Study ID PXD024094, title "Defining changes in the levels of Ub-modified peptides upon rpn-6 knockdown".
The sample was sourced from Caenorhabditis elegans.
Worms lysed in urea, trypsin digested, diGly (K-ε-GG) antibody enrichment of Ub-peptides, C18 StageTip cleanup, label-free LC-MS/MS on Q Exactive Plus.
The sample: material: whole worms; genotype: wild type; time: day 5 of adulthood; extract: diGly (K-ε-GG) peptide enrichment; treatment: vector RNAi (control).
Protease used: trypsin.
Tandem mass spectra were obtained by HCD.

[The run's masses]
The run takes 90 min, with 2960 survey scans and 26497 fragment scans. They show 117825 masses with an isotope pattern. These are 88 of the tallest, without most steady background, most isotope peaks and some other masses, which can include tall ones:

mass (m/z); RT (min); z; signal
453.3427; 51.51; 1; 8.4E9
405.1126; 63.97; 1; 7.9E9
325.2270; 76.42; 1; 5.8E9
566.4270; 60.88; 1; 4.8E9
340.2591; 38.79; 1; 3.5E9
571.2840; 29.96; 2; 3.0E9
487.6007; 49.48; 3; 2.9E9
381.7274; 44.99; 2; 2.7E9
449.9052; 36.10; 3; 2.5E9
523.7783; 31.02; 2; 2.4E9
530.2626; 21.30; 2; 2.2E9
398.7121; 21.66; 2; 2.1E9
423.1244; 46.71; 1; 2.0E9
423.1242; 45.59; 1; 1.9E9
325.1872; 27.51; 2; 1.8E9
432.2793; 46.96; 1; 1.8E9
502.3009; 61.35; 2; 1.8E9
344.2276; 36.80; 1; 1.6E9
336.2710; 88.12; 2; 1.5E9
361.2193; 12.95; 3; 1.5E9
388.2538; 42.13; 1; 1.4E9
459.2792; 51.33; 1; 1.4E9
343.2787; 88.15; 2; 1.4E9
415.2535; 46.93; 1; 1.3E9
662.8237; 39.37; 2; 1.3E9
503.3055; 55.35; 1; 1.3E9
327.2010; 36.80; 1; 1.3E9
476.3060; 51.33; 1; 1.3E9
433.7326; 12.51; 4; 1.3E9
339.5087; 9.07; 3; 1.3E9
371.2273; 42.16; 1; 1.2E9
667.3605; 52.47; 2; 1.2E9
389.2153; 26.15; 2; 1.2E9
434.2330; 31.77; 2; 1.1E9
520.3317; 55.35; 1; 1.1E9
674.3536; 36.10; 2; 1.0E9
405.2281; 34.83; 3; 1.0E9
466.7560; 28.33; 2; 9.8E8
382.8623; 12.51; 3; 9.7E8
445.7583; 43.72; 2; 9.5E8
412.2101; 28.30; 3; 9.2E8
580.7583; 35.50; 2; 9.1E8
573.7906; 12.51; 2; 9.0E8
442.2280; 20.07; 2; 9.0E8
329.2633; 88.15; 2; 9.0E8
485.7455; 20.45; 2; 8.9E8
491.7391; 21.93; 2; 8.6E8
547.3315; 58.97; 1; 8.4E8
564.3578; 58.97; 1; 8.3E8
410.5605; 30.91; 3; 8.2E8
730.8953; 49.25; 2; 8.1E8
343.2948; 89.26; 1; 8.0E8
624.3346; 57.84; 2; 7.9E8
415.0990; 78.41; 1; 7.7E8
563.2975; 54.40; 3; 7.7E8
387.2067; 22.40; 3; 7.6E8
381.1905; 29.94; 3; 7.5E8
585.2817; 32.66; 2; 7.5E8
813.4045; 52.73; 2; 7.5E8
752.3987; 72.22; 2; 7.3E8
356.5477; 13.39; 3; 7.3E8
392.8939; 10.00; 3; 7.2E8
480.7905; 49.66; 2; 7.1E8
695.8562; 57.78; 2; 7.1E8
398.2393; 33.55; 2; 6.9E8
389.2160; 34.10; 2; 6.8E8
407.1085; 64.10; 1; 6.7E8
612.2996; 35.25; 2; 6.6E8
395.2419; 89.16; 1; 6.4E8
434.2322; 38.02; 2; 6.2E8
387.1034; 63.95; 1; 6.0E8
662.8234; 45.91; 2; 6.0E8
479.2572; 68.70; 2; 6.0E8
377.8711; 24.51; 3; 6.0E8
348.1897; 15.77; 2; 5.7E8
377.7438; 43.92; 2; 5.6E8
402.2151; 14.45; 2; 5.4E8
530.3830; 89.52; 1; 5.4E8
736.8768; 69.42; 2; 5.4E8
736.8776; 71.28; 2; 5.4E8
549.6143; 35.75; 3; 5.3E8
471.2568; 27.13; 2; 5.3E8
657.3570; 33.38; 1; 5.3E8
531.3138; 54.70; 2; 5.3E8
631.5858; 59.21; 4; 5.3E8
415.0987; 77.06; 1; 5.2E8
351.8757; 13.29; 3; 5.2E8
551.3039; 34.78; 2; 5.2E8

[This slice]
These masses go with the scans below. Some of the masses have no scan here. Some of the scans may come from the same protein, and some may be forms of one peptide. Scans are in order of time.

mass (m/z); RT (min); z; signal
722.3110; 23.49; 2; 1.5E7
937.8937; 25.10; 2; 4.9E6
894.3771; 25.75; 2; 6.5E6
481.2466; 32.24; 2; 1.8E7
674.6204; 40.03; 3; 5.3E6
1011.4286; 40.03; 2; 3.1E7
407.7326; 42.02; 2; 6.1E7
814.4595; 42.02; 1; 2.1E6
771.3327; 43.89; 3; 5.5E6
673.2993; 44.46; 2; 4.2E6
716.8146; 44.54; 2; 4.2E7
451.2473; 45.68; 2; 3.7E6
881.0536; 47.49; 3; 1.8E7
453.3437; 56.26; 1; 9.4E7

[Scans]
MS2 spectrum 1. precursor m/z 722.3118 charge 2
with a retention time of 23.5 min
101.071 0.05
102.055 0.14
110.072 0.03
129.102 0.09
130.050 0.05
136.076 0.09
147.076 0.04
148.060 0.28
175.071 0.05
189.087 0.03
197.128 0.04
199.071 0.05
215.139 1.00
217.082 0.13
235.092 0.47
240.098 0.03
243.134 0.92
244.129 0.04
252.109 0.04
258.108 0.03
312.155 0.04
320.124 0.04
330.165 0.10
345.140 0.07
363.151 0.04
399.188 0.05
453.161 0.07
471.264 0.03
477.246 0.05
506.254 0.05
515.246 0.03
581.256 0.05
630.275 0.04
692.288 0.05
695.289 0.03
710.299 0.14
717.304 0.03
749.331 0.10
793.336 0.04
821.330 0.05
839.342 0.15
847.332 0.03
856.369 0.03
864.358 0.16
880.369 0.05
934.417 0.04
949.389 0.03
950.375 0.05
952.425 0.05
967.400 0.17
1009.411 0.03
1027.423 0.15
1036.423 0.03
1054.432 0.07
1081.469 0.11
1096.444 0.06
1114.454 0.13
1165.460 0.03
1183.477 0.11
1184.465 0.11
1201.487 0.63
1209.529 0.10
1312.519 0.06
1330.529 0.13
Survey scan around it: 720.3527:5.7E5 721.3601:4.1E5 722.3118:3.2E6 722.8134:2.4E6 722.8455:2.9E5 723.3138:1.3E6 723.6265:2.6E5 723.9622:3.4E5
Candidate: IESSYDKEEQSE, probability 99%
Protein: Vitellogenin-2 (vit-2, P05690) (or a close relative)
Peak annotations: {"y1 +E": 148.060, "y2 +S": 235.092, "y3 +Q": 363.151, "y6 +KEE": 749.331, "y7 +D": 864.358, "y8 +Y": 1027.423, "y9 +S": 1114.454, "y10 +S": 1201.487, "y11 +E": 1330.529, "b2 +IE": 243.134, "b3 +S": 330.165, "b6 +SYD": 695.289, "b8 +KE": 952.425, "b9 +E": 1081.469, "b10 +Q": 1209.529, "y1-H2O": 130.050, "y2-H2O": 217.082, "y3-H2O": 345.140, "y7-NH3": 847.332, "y8-H2O": 1009.411, "y9-H2O": 1096.444, "y10-H2O": 1183.477, "y10-NH3": 1184.465, "y11-H2O": 1312.519, "b3-H2O": 312.155, "b4-H2O": 399.188, "b8-H2O": 934.417, "a2": 215.139, "SS-CO internal": 147.076, "SS internal": 175.071, "EQ-H2O internal": 240.098, "DK internal": 244.129, "EQ internal": 258.108, "SSYD internal": 453.161, "KEEQ internal": 515.246, "immonium Q": 101.071, "immonium E": 102.055, "immonium Y": 136.076}

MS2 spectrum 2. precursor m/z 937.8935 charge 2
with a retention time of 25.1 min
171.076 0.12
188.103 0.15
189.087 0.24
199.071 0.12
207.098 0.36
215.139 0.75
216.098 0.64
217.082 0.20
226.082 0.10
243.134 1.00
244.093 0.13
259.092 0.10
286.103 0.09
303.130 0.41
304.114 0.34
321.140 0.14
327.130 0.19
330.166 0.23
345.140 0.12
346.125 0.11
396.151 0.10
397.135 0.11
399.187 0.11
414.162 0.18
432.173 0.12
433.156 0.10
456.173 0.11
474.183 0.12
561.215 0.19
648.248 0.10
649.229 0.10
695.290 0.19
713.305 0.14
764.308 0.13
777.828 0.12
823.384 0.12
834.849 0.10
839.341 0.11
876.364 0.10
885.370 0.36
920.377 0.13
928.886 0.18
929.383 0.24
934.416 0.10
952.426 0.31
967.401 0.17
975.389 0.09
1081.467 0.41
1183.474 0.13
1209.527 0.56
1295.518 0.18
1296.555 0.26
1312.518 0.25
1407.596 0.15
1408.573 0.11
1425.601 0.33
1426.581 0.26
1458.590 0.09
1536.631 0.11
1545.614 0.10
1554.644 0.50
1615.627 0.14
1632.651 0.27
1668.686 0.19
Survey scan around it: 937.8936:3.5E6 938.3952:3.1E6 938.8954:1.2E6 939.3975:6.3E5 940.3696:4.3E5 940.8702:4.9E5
Compared with scan 1, this peptide measures about 431.16 Da heavier. Recurring here: scan 1's b2, b3, b6, b8, b9 and b10. Moved by the same mass: scan 1's y7 to 1295.518 (y11 here), y8 to 1458.590 (y12 here), y9 to 1545.614 (y13 here), y10 to 1632.651 (y14 here).
Candidate: IESSYDKEEQSEENTS, probability 99%
Protein: Vitellogenin-2 (vit-2, P05690) (or a close relative)
Peak annotations: {"y2 +TS": 207.098, "y3 +N": 321.140, "y11": 1295.518, "y12 +Y": 1458.590, "y13 +S": 1545.614, "y14 +S": 1632.651, "b2 +IE": 243.134, "b3 +S": 330.166, "b6 +SYD": 695.290, "b7 +K": 823.384, "b8 +E": 952.426, "b9 +E": 1081.467, "b10 +Q": 1209.527, "b11 +S": 1296.555, "b12 +E": 1425.601, "b12++": 713.305, "b13 +E": 1554.644, "b13++": 777.828, "b14 +N": 1668.686, "b14++": 834.849, "b15++ +T": 885.370, "y2-H2O": 189.087, "y3-H2O": 303.130, "y3-NH3": 304.114, "y4-H2O": 432.173, "y4-NH3": 433.156, "y5-H2O": 561.215, "y6-H2O": 648.248, "y6-NH3": 649.229, "y13-H2O++": 764.308, "y14-NH3": 1615.627, "b4-H2O": 399.187, "b8-H2O": 934.416, "b12-H2O": 1407.596, "b12-NH3": 1408.573, "b13-H2O": 1536.631, "b15-H2O++": 876.364, "a2": 215.139, "p-H2O++": 928.886, "p-NH3++": 929.383, "QS-CO internal": 188.103, "ES-H2O internal": 199.071, "QS internal": 216.098, "ES internal": 217.082, "EN-H2O internal": 226.082, "EN internal": 244.093, "EE internal": 259.092, "EQS-H2O internal": 327.130, "EQS internal": 345.140, "SEE internal": 346.125, "EEQS internal": 474.183}

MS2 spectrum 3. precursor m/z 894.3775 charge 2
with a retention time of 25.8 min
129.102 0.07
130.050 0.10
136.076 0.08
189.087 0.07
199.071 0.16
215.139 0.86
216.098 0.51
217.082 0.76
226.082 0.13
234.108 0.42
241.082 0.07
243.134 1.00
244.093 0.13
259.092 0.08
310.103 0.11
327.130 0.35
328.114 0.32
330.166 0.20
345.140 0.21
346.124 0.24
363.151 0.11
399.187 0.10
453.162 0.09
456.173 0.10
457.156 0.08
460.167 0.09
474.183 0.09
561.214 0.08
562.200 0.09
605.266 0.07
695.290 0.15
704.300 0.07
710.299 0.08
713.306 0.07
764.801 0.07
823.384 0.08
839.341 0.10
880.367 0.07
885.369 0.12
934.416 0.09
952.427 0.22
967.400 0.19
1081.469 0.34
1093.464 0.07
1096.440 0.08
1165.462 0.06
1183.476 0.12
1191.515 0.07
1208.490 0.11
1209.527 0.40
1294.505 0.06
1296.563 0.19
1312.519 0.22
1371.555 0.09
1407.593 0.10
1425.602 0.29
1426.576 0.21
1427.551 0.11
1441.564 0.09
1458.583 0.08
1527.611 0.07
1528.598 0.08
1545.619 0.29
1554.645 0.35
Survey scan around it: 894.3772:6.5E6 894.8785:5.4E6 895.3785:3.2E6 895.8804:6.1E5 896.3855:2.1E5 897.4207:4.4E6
Against scan 2, the neutral mass is about 87.03 Da lighter. Recurring here: scan 2's b7, b8, b9, b10, b11, b12, b12++ and b13. Shifted by that mass: scan 2's y3 to 234.108 (y2 here), y11 to 1208.490 (y10 here), y12 to 1371.555 (y11 here), y13 to 1458.583 (y12 here), y14 to 1545.619 (y13 here).
Candidate: IESSYDKEEQSEENT, probability 99%
Protein: Vitellogenin-2 (vit-2, P05690) (or a close relative)
Peak annotations: {"y2 +NT": 234.108, "y3 +E": 363.151, "y9": 1093.464, "y10 +D": 1208.490, "y11 +Y": 1371.555, "y12 +S": 1458.583, "y13 +S": 1545.619, "b2 +IE": 243.134, "b3 +S": 330.166, "b6 +SYD": 695.290, "b7 +K": 823.384, "b8 +E": 952.427, "b9 +E": 1081.469, "b10 +Q": 1209.527, "b10++": 605.266, "b11 +S": 1296.563, "b12 +E": 1425.602, "b12++": 713.306, "b13 +E": 1554.645, "y2-H2O": 216.098, "y2-NH3": 217.082, "y3-H2O": 345.140, "y3-NH3": 346.124, "y4-H2O": 474.183, "y5-H2O": 561.214, "y5-NH3": 562.200, "y12-NH3": 1441.564, "y13-H2O": 1527.611, "y13-NH3": 1528.598, "y13-NH3++": 764.801, "b4-H2O": 399.187, "b8-H2O": 934.416, "b10-H2O": 1191.515, "b12-H2O": 1407.593, "b12-H2O++": 704.300, "a2": 215.139, "p-H2O++": 885.369, "EN-H2O internal": 226.082, "EE-H2O internal": 241.082, "EN internal": 244.093, "EE internal": 259.092, "SSYD internal": 453.162, "SEEN internal": 460.167, "immonium Y": 136.076}

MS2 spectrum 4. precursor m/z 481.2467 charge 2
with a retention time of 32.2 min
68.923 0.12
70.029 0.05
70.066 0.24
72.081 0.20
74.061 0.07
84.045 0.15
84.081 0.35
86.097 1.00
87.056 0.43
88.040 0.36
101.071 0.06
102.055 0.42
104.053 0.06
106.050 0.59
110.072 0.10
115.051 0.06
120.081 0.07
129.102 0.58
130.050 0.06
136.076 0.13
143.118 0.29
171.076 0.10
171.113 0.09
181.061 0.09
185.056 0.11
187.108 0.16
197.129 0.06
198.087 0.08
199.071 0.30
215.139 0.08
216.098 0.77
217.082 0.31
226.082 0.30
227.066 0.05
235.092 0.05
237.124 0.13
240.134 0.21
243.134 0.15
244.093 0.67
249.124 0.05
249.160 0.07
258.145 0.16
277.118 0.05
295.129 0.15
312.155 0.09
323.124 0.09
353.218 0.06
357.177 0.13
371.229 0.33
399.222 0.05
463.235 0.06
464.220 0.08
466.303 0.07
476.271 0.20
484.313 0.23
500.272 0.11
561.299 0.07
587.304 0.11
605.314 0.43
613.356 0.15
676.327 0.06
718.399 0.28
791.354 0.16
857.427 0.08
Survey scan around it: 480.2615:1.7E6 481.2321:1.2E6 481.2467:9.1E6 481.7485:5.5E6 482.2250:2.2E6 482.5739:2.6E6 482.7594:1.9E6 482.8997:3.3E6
Candidate: NEIEKIES, probability 99%
Protein: Vitellogenin-2 (vit-2, P05690) (or a close relative)
Peak annotations: {"y1 +S": 106.050, "y2 +E": 235.092, "y4 +KI": 476.271, "y5 +E": 605.314, "y6 +I": 718.399, "b2 +NE": 244.093, "b3 +I": 357.177, "y1-H2O": 88.040, "y2-H2O": 217.082, "y5-H2O": 587.304, "b2-H2O": 226.082, "b2-NH3": 227.066, "a1": 87.056, "a2": 216.098, "EI-CO internal": 215.139, "EK-H2O internal": 240.134, "EI internal": 243.134, "EK internal": 258.145, "IEK-H2O internal": 353.218, "IEK internal": 371.229, "IEKI internal": 484.313, "EIEK internal": 500.272, "immonium E-H2O": 84.045, "immonium K-NH3": 84.081, "immonium L/I": 86.097, "immonium E": 102.055}

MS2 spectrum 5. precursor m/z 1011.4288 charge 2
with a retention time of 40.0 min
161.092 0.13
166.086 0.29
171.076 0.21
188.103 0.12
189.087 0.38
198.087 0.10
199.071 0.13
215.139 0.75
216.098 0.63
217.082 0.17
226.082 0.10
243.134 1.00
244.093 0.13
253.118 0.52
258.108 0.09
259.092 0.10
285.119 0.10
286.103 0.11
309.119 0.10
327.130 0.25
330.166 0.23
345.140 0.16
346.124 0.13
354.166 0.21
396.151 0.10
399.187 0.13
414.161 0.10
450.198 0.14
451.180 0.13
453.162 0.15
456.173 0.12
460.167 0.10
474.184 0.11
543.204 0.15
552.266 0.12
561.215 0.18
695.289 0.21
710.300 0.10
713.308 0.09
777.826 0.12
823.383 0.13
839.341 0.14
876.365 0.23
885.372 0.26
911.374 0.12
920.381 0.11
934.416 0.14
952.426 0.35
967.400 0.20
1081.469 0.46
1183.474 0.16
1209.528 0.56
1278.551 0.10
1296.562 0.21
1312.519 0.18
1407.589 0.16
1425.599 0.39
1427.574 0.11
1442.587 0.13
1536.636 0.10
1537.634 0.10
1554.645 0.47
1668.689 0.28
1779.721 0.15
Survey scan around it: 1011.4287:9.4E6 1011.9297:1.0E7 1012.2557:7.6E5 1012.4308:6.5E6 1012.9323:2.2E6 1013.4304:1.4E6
Relative to scan 2, this peptide measures about 147.07 Da heavier. Recurring here: scan 2's b10, b11, b12, b12++, b13, b13++, b14 and b15++. Shifted by that mass: scan 2's y2 to 354.166 (y3 here), y11 to 1442.587 (y12 here), y14 to 1779.721 (y15 here).
Candidate: IESSYDKEEQSEENTSF, probability 99%
Protein: Vitellogenin-2 (vit-2, P05690) (or a close relative)
Peak annotations: {"y1 +F": 166.086, "y2 +S": 253.118, "y3 +T": 354.166, "y12": 1442.587, "y15 +SSY": 1779.721, "b2 +IE": 243.134, "b3 +S": 330.166, "b6 +SYD": 695.289, "b7 +K": 823.383, "b8 +E": 952.426, "b9 +E": 1081.469, "b10 +Q": 1209.528, "b11 +S": 1296.562, "b12 +E": 1425.599, "b12++": 713.308, "b13 +E": 1554.645, "b13++": 777.826, "b14 +N": 1668.689, "b15++ +T": 885.372, "y4-H2O": 450.198, "y4-NH3": 451.180, "b4-H2O": 399.187, "b8-H2O": 934.416, "b11-H2O": 1278.551, "b12-H2O": 1407.589, "b13-H2O": 1536.636, "b15-H2O++": 876.365, "b16-NH3++": 920.381, "a2": 215.139, "TS-CO internal": 161.092, "TS-H2O internal": 171.076, "QS-CO internal": 188.103, "TS internal": 189.087, "QS-H2O internal": 198.087, "ES-H2O internal": 199.071, "QS internal": 216.098, "ES internal": 217.082, "EN-H2O internal": 226.082, "EN internal": 244.093, "EQ internal": 258.108, "EE internal": 259.092, "EQS-H2O internal": 327.130, "EQS internal": 345.140, "SEE internal": 346.124, "SSYD internal": 453.162, "SEEN internal": 460.167, "EEQS internal": 474.184, "b13-H2O 13C": 1537.634}

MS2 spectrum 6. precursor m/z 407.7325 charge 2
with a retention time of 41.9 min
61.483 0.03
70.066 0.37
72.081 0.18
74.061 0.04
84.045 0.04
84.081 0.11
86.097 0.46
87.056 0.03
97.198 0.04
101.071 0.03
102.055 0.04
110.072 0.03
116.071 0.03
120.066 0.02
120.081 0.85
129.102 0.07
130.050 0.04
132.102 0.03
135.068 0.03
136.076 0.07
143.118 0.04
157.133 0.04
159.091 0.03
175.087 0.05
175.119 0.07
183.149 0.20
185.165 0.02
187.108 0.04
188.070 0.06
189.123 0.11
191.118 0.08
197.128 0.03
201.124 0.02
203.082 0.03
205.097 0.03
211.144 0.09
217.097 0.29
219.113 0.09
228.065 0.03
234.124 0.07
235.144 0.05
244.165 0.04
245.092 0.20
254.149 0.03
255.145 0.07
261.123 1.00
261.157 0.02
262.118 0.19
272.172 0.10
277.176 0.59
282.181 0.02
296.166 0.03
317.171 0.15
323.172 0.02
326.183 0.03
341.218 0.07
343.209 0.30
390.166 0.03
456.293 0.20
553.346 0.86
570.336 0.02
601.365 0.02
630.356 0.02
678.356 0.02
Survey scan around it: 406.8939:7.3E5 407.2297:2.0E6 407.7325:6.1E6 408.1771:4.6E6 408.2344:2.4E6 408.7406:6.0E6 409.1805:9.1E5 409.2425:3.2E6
Candidate: FNPIAPR, probability 98%
Protein: Vitellogenin-2 (vit-2, P05690) (or a close relative)
Peak annotations: {"y1 +R": 175.119, "y2 +P": 272.172, "y3 +A": 343.209, "y4 +I": 456.293, "y5 +P": 553.346, "y5++": 277.176, "b2 +FN": 262.118, "y2-NH3": 255.145, "y3-NH3": 326.183, "b2-NH3": 245.092, "a2": 234.124, "PI-CO internal": 183.149, "PI internal": 211.144, "PIA internal": 282.181, "immonium P": 70.066, "immonium L/I": 86.097, "immonium N": 87.056, "immonium F": 120.081}

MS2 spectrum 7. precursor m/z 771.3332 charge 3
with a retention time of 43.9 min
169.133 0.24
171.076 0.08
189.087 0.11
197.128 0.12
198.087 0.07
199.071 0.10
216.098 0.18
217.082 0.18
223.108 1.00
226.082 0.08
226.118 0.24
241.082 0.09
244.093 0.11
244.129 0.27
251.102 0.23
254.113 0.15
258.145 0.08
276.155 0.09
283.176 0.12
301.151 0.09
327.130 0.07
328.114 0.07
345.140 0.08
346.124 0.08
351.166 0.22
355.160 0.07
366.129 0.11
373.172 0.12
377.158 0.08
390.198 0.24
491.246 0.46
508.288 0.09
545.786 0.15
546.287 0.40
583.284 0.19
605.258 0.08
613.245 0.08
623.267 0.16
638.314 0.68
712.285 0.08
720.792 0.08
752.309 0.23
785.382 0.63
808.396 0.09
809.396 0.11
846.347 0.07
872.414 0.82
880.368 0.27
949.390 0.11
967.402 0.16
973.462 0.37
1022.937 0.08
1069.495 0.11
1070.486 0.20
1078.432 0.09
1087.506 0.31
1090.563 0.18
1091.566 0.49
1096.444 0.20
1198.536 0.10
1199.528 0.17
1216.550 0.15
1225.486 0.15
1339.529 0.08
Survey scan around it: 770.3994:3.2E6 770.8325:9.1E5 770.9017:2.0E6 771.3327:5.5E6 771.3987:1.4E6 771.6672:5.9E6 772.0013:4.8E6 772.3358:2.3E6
Candidate: SYDKEEQSEENTSFFTNEK, probability 99%
Protein: Vitellogenin-2 (vit-2, P05690) (or a close relative)
Peak annotations: {"y2 +EK": 276.155, "y3 +N": 390.198, "y4 +T": 491.246, "y5 +F": 638.314, "y6 +F": 785.382, "y7 +S": 872.414, "y8 +T": 973.462, "y9 +N": 1087.506, "y10 +E": 1216.550, "b2 +SY": 251.102, "b3 +D": 366.129, "b5 +KE": 623.267, "b6 +E": 752.309, "b7 +Q": 880.368, "b8 +S": 967.402, "b9 +E": 1096.444, "b10 +E": 1225.486, "b10++": 613.245, "b11 +N": 1339.529, "b12++ +T": 720.792, "y2-H2O": 258.145, "y3-NH3": 373.172, "y9-H2O": 1069.495, "y9-NH3": 1070.486, "y10-H2O": 1198.536, "y10-NH3": 1199.528, "y17-NH3++": 1022.937, "b5-H2O": 605.258, "b8-H2O": 949.390, "b9-H2O": 1078.432, "b12-NH3++": 712.285, "a2": 223.108, "TS-H2O internal": 171.076, "TS internal": 189.087, "QS-H2O internal": 198.087, "SE-H2O internal": 199.071, "QS internal": 216.098, "SE internal": 217.082, "EN-H2O internal": 226.082, "EN internal": 244.093, "DK internal": 244.129, "EQS-H2O internal": 327.130, "SEE-H2O internal": 328.114, "EQS internal": 345.140, "SEE internal": 346.124}

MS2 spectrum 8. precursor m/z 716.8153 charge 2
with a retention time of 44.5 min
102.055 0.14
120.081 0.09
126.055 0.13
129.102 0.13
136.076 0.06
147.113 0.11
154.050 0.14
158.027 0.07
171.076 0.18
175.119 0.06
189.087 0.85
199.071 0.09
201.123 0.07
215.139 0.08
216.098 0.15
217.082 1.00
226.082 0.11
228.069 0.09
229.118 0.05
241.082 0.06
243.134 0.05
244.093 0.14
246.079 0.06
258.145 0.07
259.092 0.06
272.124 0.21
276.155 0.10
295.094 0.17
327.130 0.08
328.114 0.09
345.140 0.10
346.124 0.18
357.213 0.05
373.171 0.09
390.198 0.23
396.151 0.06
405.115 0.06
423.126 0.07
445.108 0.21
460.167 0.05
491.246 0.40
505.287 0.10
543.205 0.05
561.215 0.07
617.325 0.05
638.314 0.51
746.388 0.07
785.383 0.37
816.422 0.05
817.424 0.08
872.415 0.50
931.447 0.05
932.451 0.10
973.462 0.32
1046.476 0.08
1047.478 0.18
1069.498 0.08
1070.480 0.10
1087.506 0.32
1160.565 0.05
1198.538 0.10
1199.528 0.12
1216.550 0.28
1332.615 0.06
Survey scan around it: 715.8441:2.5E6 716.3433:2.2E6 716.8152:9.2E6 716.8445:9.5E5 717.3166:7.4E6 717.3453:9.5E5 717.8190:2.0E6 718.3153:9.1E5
Relative to scan 7, this peptide measures about 879.36 Da lighter. Recurring here: scan 7's y3, y4, y5, y6, y7, y8, y9 and y10. Moved by the same mass: scan 7's b9 to 217.082 (b2 here), b10 to 346.124 (b3 here), b11 to 460.167 (b4 here).
Candidate: SEENTSFFTNEK, probability 99%
Protein: Vitellogenin-2 (vit-2, P05690) (or a close relative)
Peak annotations: {"y1 +K": 147.113, "y2 +E": 276.155, "y3 +N": 390.198, "y4 +T": 491.246, "y5 +F": 638.314, "y6 +F": 785.383, "y7 +S": 872.415, "y8 +T": 973.462, "y9 +N": 1087.506, "y10 +E": 1216.550, "b2 +SE": 217.082, "b3 +E": 346.124, "b4 +N": 460.167, "b5 +T": 561.215, "y1-H2O": 129.102, "y2-H2O": 258.145, "y3-NH3": 373.171, "y9-H2O": 1069.498, "y9-NH3": 1070.480, "y10-H2O": 1198.538, "y10-NH3": 1199.528, "b2-H2O": 199.071, "b3-H2O": 328.114, "b5-H2O": 543.205, "a2": 189.087, "NT internal": 216.098, "EN-H2O internal": 226.082, "EE-H2O internal": 241.082, "EN internal": 244.093, "EE internal": 259.092, "ENT-H2O internal": 327.130, "ENT internal": 345.140, "immonium E": 102.055, "immonium F": 120.081}

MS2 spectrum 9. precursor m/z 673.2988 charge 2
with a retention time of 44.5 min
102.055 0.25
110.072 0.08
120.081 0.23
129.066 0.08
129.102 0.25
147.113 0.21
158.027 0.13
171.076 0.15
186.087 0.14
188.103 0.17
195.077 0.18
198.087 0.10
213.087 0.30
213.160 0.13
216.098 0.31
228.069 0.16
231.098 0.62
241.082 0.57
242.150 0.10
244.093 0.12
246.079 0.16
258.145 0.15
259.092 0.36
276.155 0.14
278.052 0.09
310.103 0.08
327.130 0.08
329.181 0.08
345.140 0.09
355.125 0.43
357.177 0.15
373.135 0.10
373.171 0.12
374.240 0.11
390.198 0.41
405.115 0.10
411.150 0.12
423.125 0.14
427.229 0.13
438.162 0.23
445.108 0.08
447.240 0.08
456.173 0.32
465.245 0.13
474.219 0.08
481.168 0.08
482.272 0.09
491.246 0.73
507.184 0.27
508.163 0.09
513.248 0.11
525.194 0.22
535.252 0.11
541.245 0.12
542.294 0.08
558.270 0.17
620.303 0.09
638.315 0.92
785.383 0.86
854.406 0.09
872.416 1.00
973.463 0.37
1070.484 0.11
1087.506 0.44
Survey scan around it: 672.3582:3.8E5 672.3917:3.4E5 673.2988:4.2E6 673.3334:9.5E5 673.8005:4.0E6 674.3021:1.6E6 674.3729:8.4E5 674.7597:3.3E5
Relative to scan 8, the neutral mass is about 87.03 Da lighter. Shared peaks include scan 8's y2, y3, y4, y5, y6, y7, y8 and y9. Shifted by that mass: that scan's b3 to 259.092 (b2 here), b4 to 373.135 (b3 here).
Candidate: EENTSFFTNEK, probability 99%
Protein: Vitellogenin-2 (vit-2, P05690) (or a close relative)
Peak annotations: {"y1 +K": 147.113, "y2 +E": 276.155, "y3 +N": 390.198, "y4 +T": 491.246, "y5 +F": 638.315, "y6 +F": 785.383, "y7 +S": 872.416, "y8 +T": 973.463, "y9 +N": 1087.506, "b2 +EE": 259.092, "b3 +N": 373.135, "y1-H2O": 129.102, "y2-H2O": 258.145, "y3-NH3": 373.171, "y4-NH3": 474.219, "y5-H2O": 620.303, "y7-H2O": 854.406, "y9-NH3": 1070.484, "y9-H2O++": 535.252, "b2-H2O": 241.082, "b3-H2O": 355.125, "b4-H2O": 456.173, "a1": 102.055, "a2": 231.098, "a3": 345.140, "NT-CO internal": 188.103, "NT-H2O internal": 198.087, "NT internal": 216.098, "EN internal": 244.093, "immonium F": 120.081}

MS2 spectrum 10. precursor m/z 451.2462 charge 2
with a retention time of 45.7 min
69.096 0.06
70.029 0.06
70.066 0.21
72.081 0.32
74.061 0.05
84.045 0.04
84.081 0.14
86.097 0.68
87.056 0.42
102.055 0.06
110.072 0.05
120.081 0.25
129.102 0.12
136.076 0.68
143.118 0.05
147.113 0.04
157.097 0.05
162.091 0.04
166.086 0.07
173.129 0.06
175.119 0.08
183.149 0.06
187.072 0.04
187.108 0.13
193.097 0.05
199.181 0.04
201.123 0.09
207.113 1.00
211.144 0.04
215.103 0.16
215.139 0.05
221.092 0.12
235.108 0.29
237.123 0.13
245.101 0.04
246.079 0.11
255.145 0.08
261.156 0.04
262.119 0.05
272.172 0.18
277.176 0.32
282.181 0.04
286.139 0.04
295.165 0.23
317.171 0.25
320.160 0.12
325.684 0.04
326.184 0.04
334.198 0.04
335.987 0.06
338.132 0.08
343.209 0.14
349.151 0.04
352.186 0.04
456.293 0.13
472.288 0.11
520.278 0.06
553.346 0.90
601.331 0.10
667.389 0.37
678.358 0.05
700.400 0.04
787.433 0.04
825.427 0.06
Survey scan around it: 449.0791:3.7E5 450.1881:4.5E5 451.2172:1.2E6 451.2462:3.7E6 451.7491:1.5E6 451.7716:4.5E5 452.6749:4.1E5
Relative to scan 6, the neutral mass is about 87.03 Da heavier. Shared peaks include that scan's y1, y2, y3, y4, y5 and y5++. Moved by the same mass: scan 6's b2 to 349.151 (b3 here).
Candidate: SFNPIAPR, probability 90%
Protein: Vitellogenin-2 (vit-2, P05690) (or a close relative)
Peak annotations: {"y1 +R": 175.119, "y2 +P": 272.172, "y3 +A": 343.209, "y4 +I": 456.293, "y5 +P": 553.346, "y5++": 277.176, "y6 +N": 667.389, "y6++": 334.198, "b2 +SF": 235.108, "b3 +N": 349.151, "y2-NH3": 255.145, "y3-NH3": 326.184, "y6-NH3++": 325.684, "a2": 207.113, "PI-CO internal": 183.149, "PI internal": 211.144, "FN internal": 262.119, "PIA internal": 282.181, "immonium P": 70.066, "immonium L/I": 86.097, "immonium N": 87.056, "immonium F": 120.081}

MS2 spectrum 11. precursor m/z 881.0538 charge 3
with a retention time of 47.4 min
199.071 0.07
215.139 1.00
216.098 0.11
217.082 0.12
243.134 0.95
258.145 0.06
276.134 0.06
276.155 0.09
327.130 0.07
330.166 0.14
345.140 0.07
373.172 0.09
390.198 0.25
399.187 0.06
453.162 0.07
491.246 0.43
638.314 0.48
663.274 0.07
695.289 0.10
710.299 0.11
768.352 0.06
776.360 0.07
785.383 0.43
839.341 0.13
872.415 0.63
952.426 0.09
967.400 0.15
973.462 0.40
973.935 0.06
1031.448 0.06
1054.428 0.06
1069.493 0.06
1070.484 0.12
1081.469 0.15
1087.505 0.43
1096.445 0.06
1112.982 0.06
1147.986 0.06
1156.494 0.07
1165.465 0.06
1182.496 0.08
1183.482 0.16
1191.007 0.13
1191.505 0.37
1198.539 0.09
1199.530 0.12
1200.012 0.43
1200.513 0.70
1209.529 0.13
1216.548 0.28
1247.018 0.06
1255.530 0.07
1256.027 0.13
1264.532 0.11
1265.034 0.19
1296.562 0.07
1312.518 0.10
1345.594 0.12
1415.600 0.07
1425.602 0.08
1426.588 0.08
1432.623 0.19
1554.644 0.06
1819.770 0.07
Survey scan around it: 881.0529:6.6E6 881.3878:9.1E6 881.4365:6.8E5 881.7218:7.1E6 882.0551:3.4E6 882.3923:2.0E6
Compared with scan 7, this peptide measures about 329.16 Da heavier. The peaks in common include that scan's y3, y4, y5, y6, y7, y8, y9 and y10. Moved by the same mass: scan 7's b3 to 695.289 (b6 here), b5 to 952.426 (b8 here), b6 to 1081.469 (b9 here), b7 to 1209.529 (b10 here), b8 to 1296.562 (b11 here).
Candidate: IESSYDKEEQSEENTSFFTNEK, probability 99%
Protein: Vitellogenin-2 (vit-2, P05690) (or a close relative)
Peak annotations: {"y2 +EK": 276.155, "y3 +N": 390.198, "y4 +T": 491.246, "y5 +F": 638.314, "y6 +F": 785.383, "y7 +S": 872.415, "y8 +T": 973.462, "y9 +N": 1087.505, "y10 +E": 1216.548, "y11 +E": 1345.594, "y12 +S": 1432.623, "y16++": 973.935, "y17++ +D": 1031.448, "y18++ +Y": 1112.982, "y19++ +S": 1156.494, "y20++ +S": 1200.012, "y21++ +E": 1264.532, "b2 +IE": 243.134, "b3 +S": 330.166, "b6 +SYD": 695.289, "b8 +KE": 952.426, "b9 +E": 1081.469, "b10 +Q": 1209.529, "b11 +S": 1296.562, "b12 +E": 1425.602, "b13 +E": 1554.644, "y2-H2O": 258.145, "y3-NH3": 373.172, "y6-NH3": 768.352, "y9-H2O": 1069.493, "y9-NH3": 1070.484, "y10-H2O": 1198.539, "y10-NH3": 1199.530, "y12-NH3": 1415.600, "y19-NH3++": 1147.986, "y20-H2O++": 1191.007, "y21-H2O++": 1255.530, "y21-NH3++": 1256.027, "b4-H2O": 399.187, "a2": 215.139, "ES-H2O internal": 199.071, "QS internal": 216.098, "ES internal": 217.082, "EQS-H2O internal": 327.130, "EQS internal": 345.140, "SSYD internal": 453.162, "y20++ 13C": 1200.513, "y21++ 13C": 1265.034}

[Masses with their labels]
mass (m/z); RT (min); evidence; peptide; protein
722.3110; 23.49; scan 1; IESSYDKEEQSE; vit-2 (or a close relative)
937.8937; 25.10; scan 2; IESSYDKEEQSEENTS; vit-2 (or a close relative)
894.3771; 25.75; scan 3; IESSYDKEEQSEENT; vit-2 (or a close relative)
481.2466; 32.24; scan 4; NEIEKIES; vit-2 (or a close relative)
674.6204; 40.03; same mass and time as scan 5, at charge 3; IESSYDKEEQSEENTSF; vit-2 (or a close relative)
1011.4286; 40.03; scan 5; IESSYDKEEQSEENTSF; vit-2 (or a close relative)
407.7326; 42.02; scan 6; FNPIAPR; vit-2 (or a close relative)
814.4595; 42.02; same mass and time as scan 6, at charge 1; FNPIAPR; vit-2 (or a close relative)
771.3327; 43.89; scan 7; SYDKEEQSEENTSFFTNEK; vit-2 (or a close relative)
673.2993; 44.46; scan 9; EENTSFFTNEK; vit-2 (or a close relative)
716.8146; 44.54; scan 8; SEENTSFFTNEK; vit-2 (or a close relative)
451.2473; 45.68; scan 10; SFNPIAPR; vit-2 (or a close relative)
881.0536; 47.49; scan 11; IESSYDKEEQSEENTSFFTNEK; vit-2 (or a close relative)
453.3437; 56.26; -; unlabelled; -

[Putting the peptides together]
- Scans 1, 2, 3, 4, 5, 6, 7, 8, 9, 10 and 11: 11 peptides of Vitellogenin-2 (vit-2, P05690). These scans cover residues 145-179 of its 1613 residues. Each could also come from a close relative.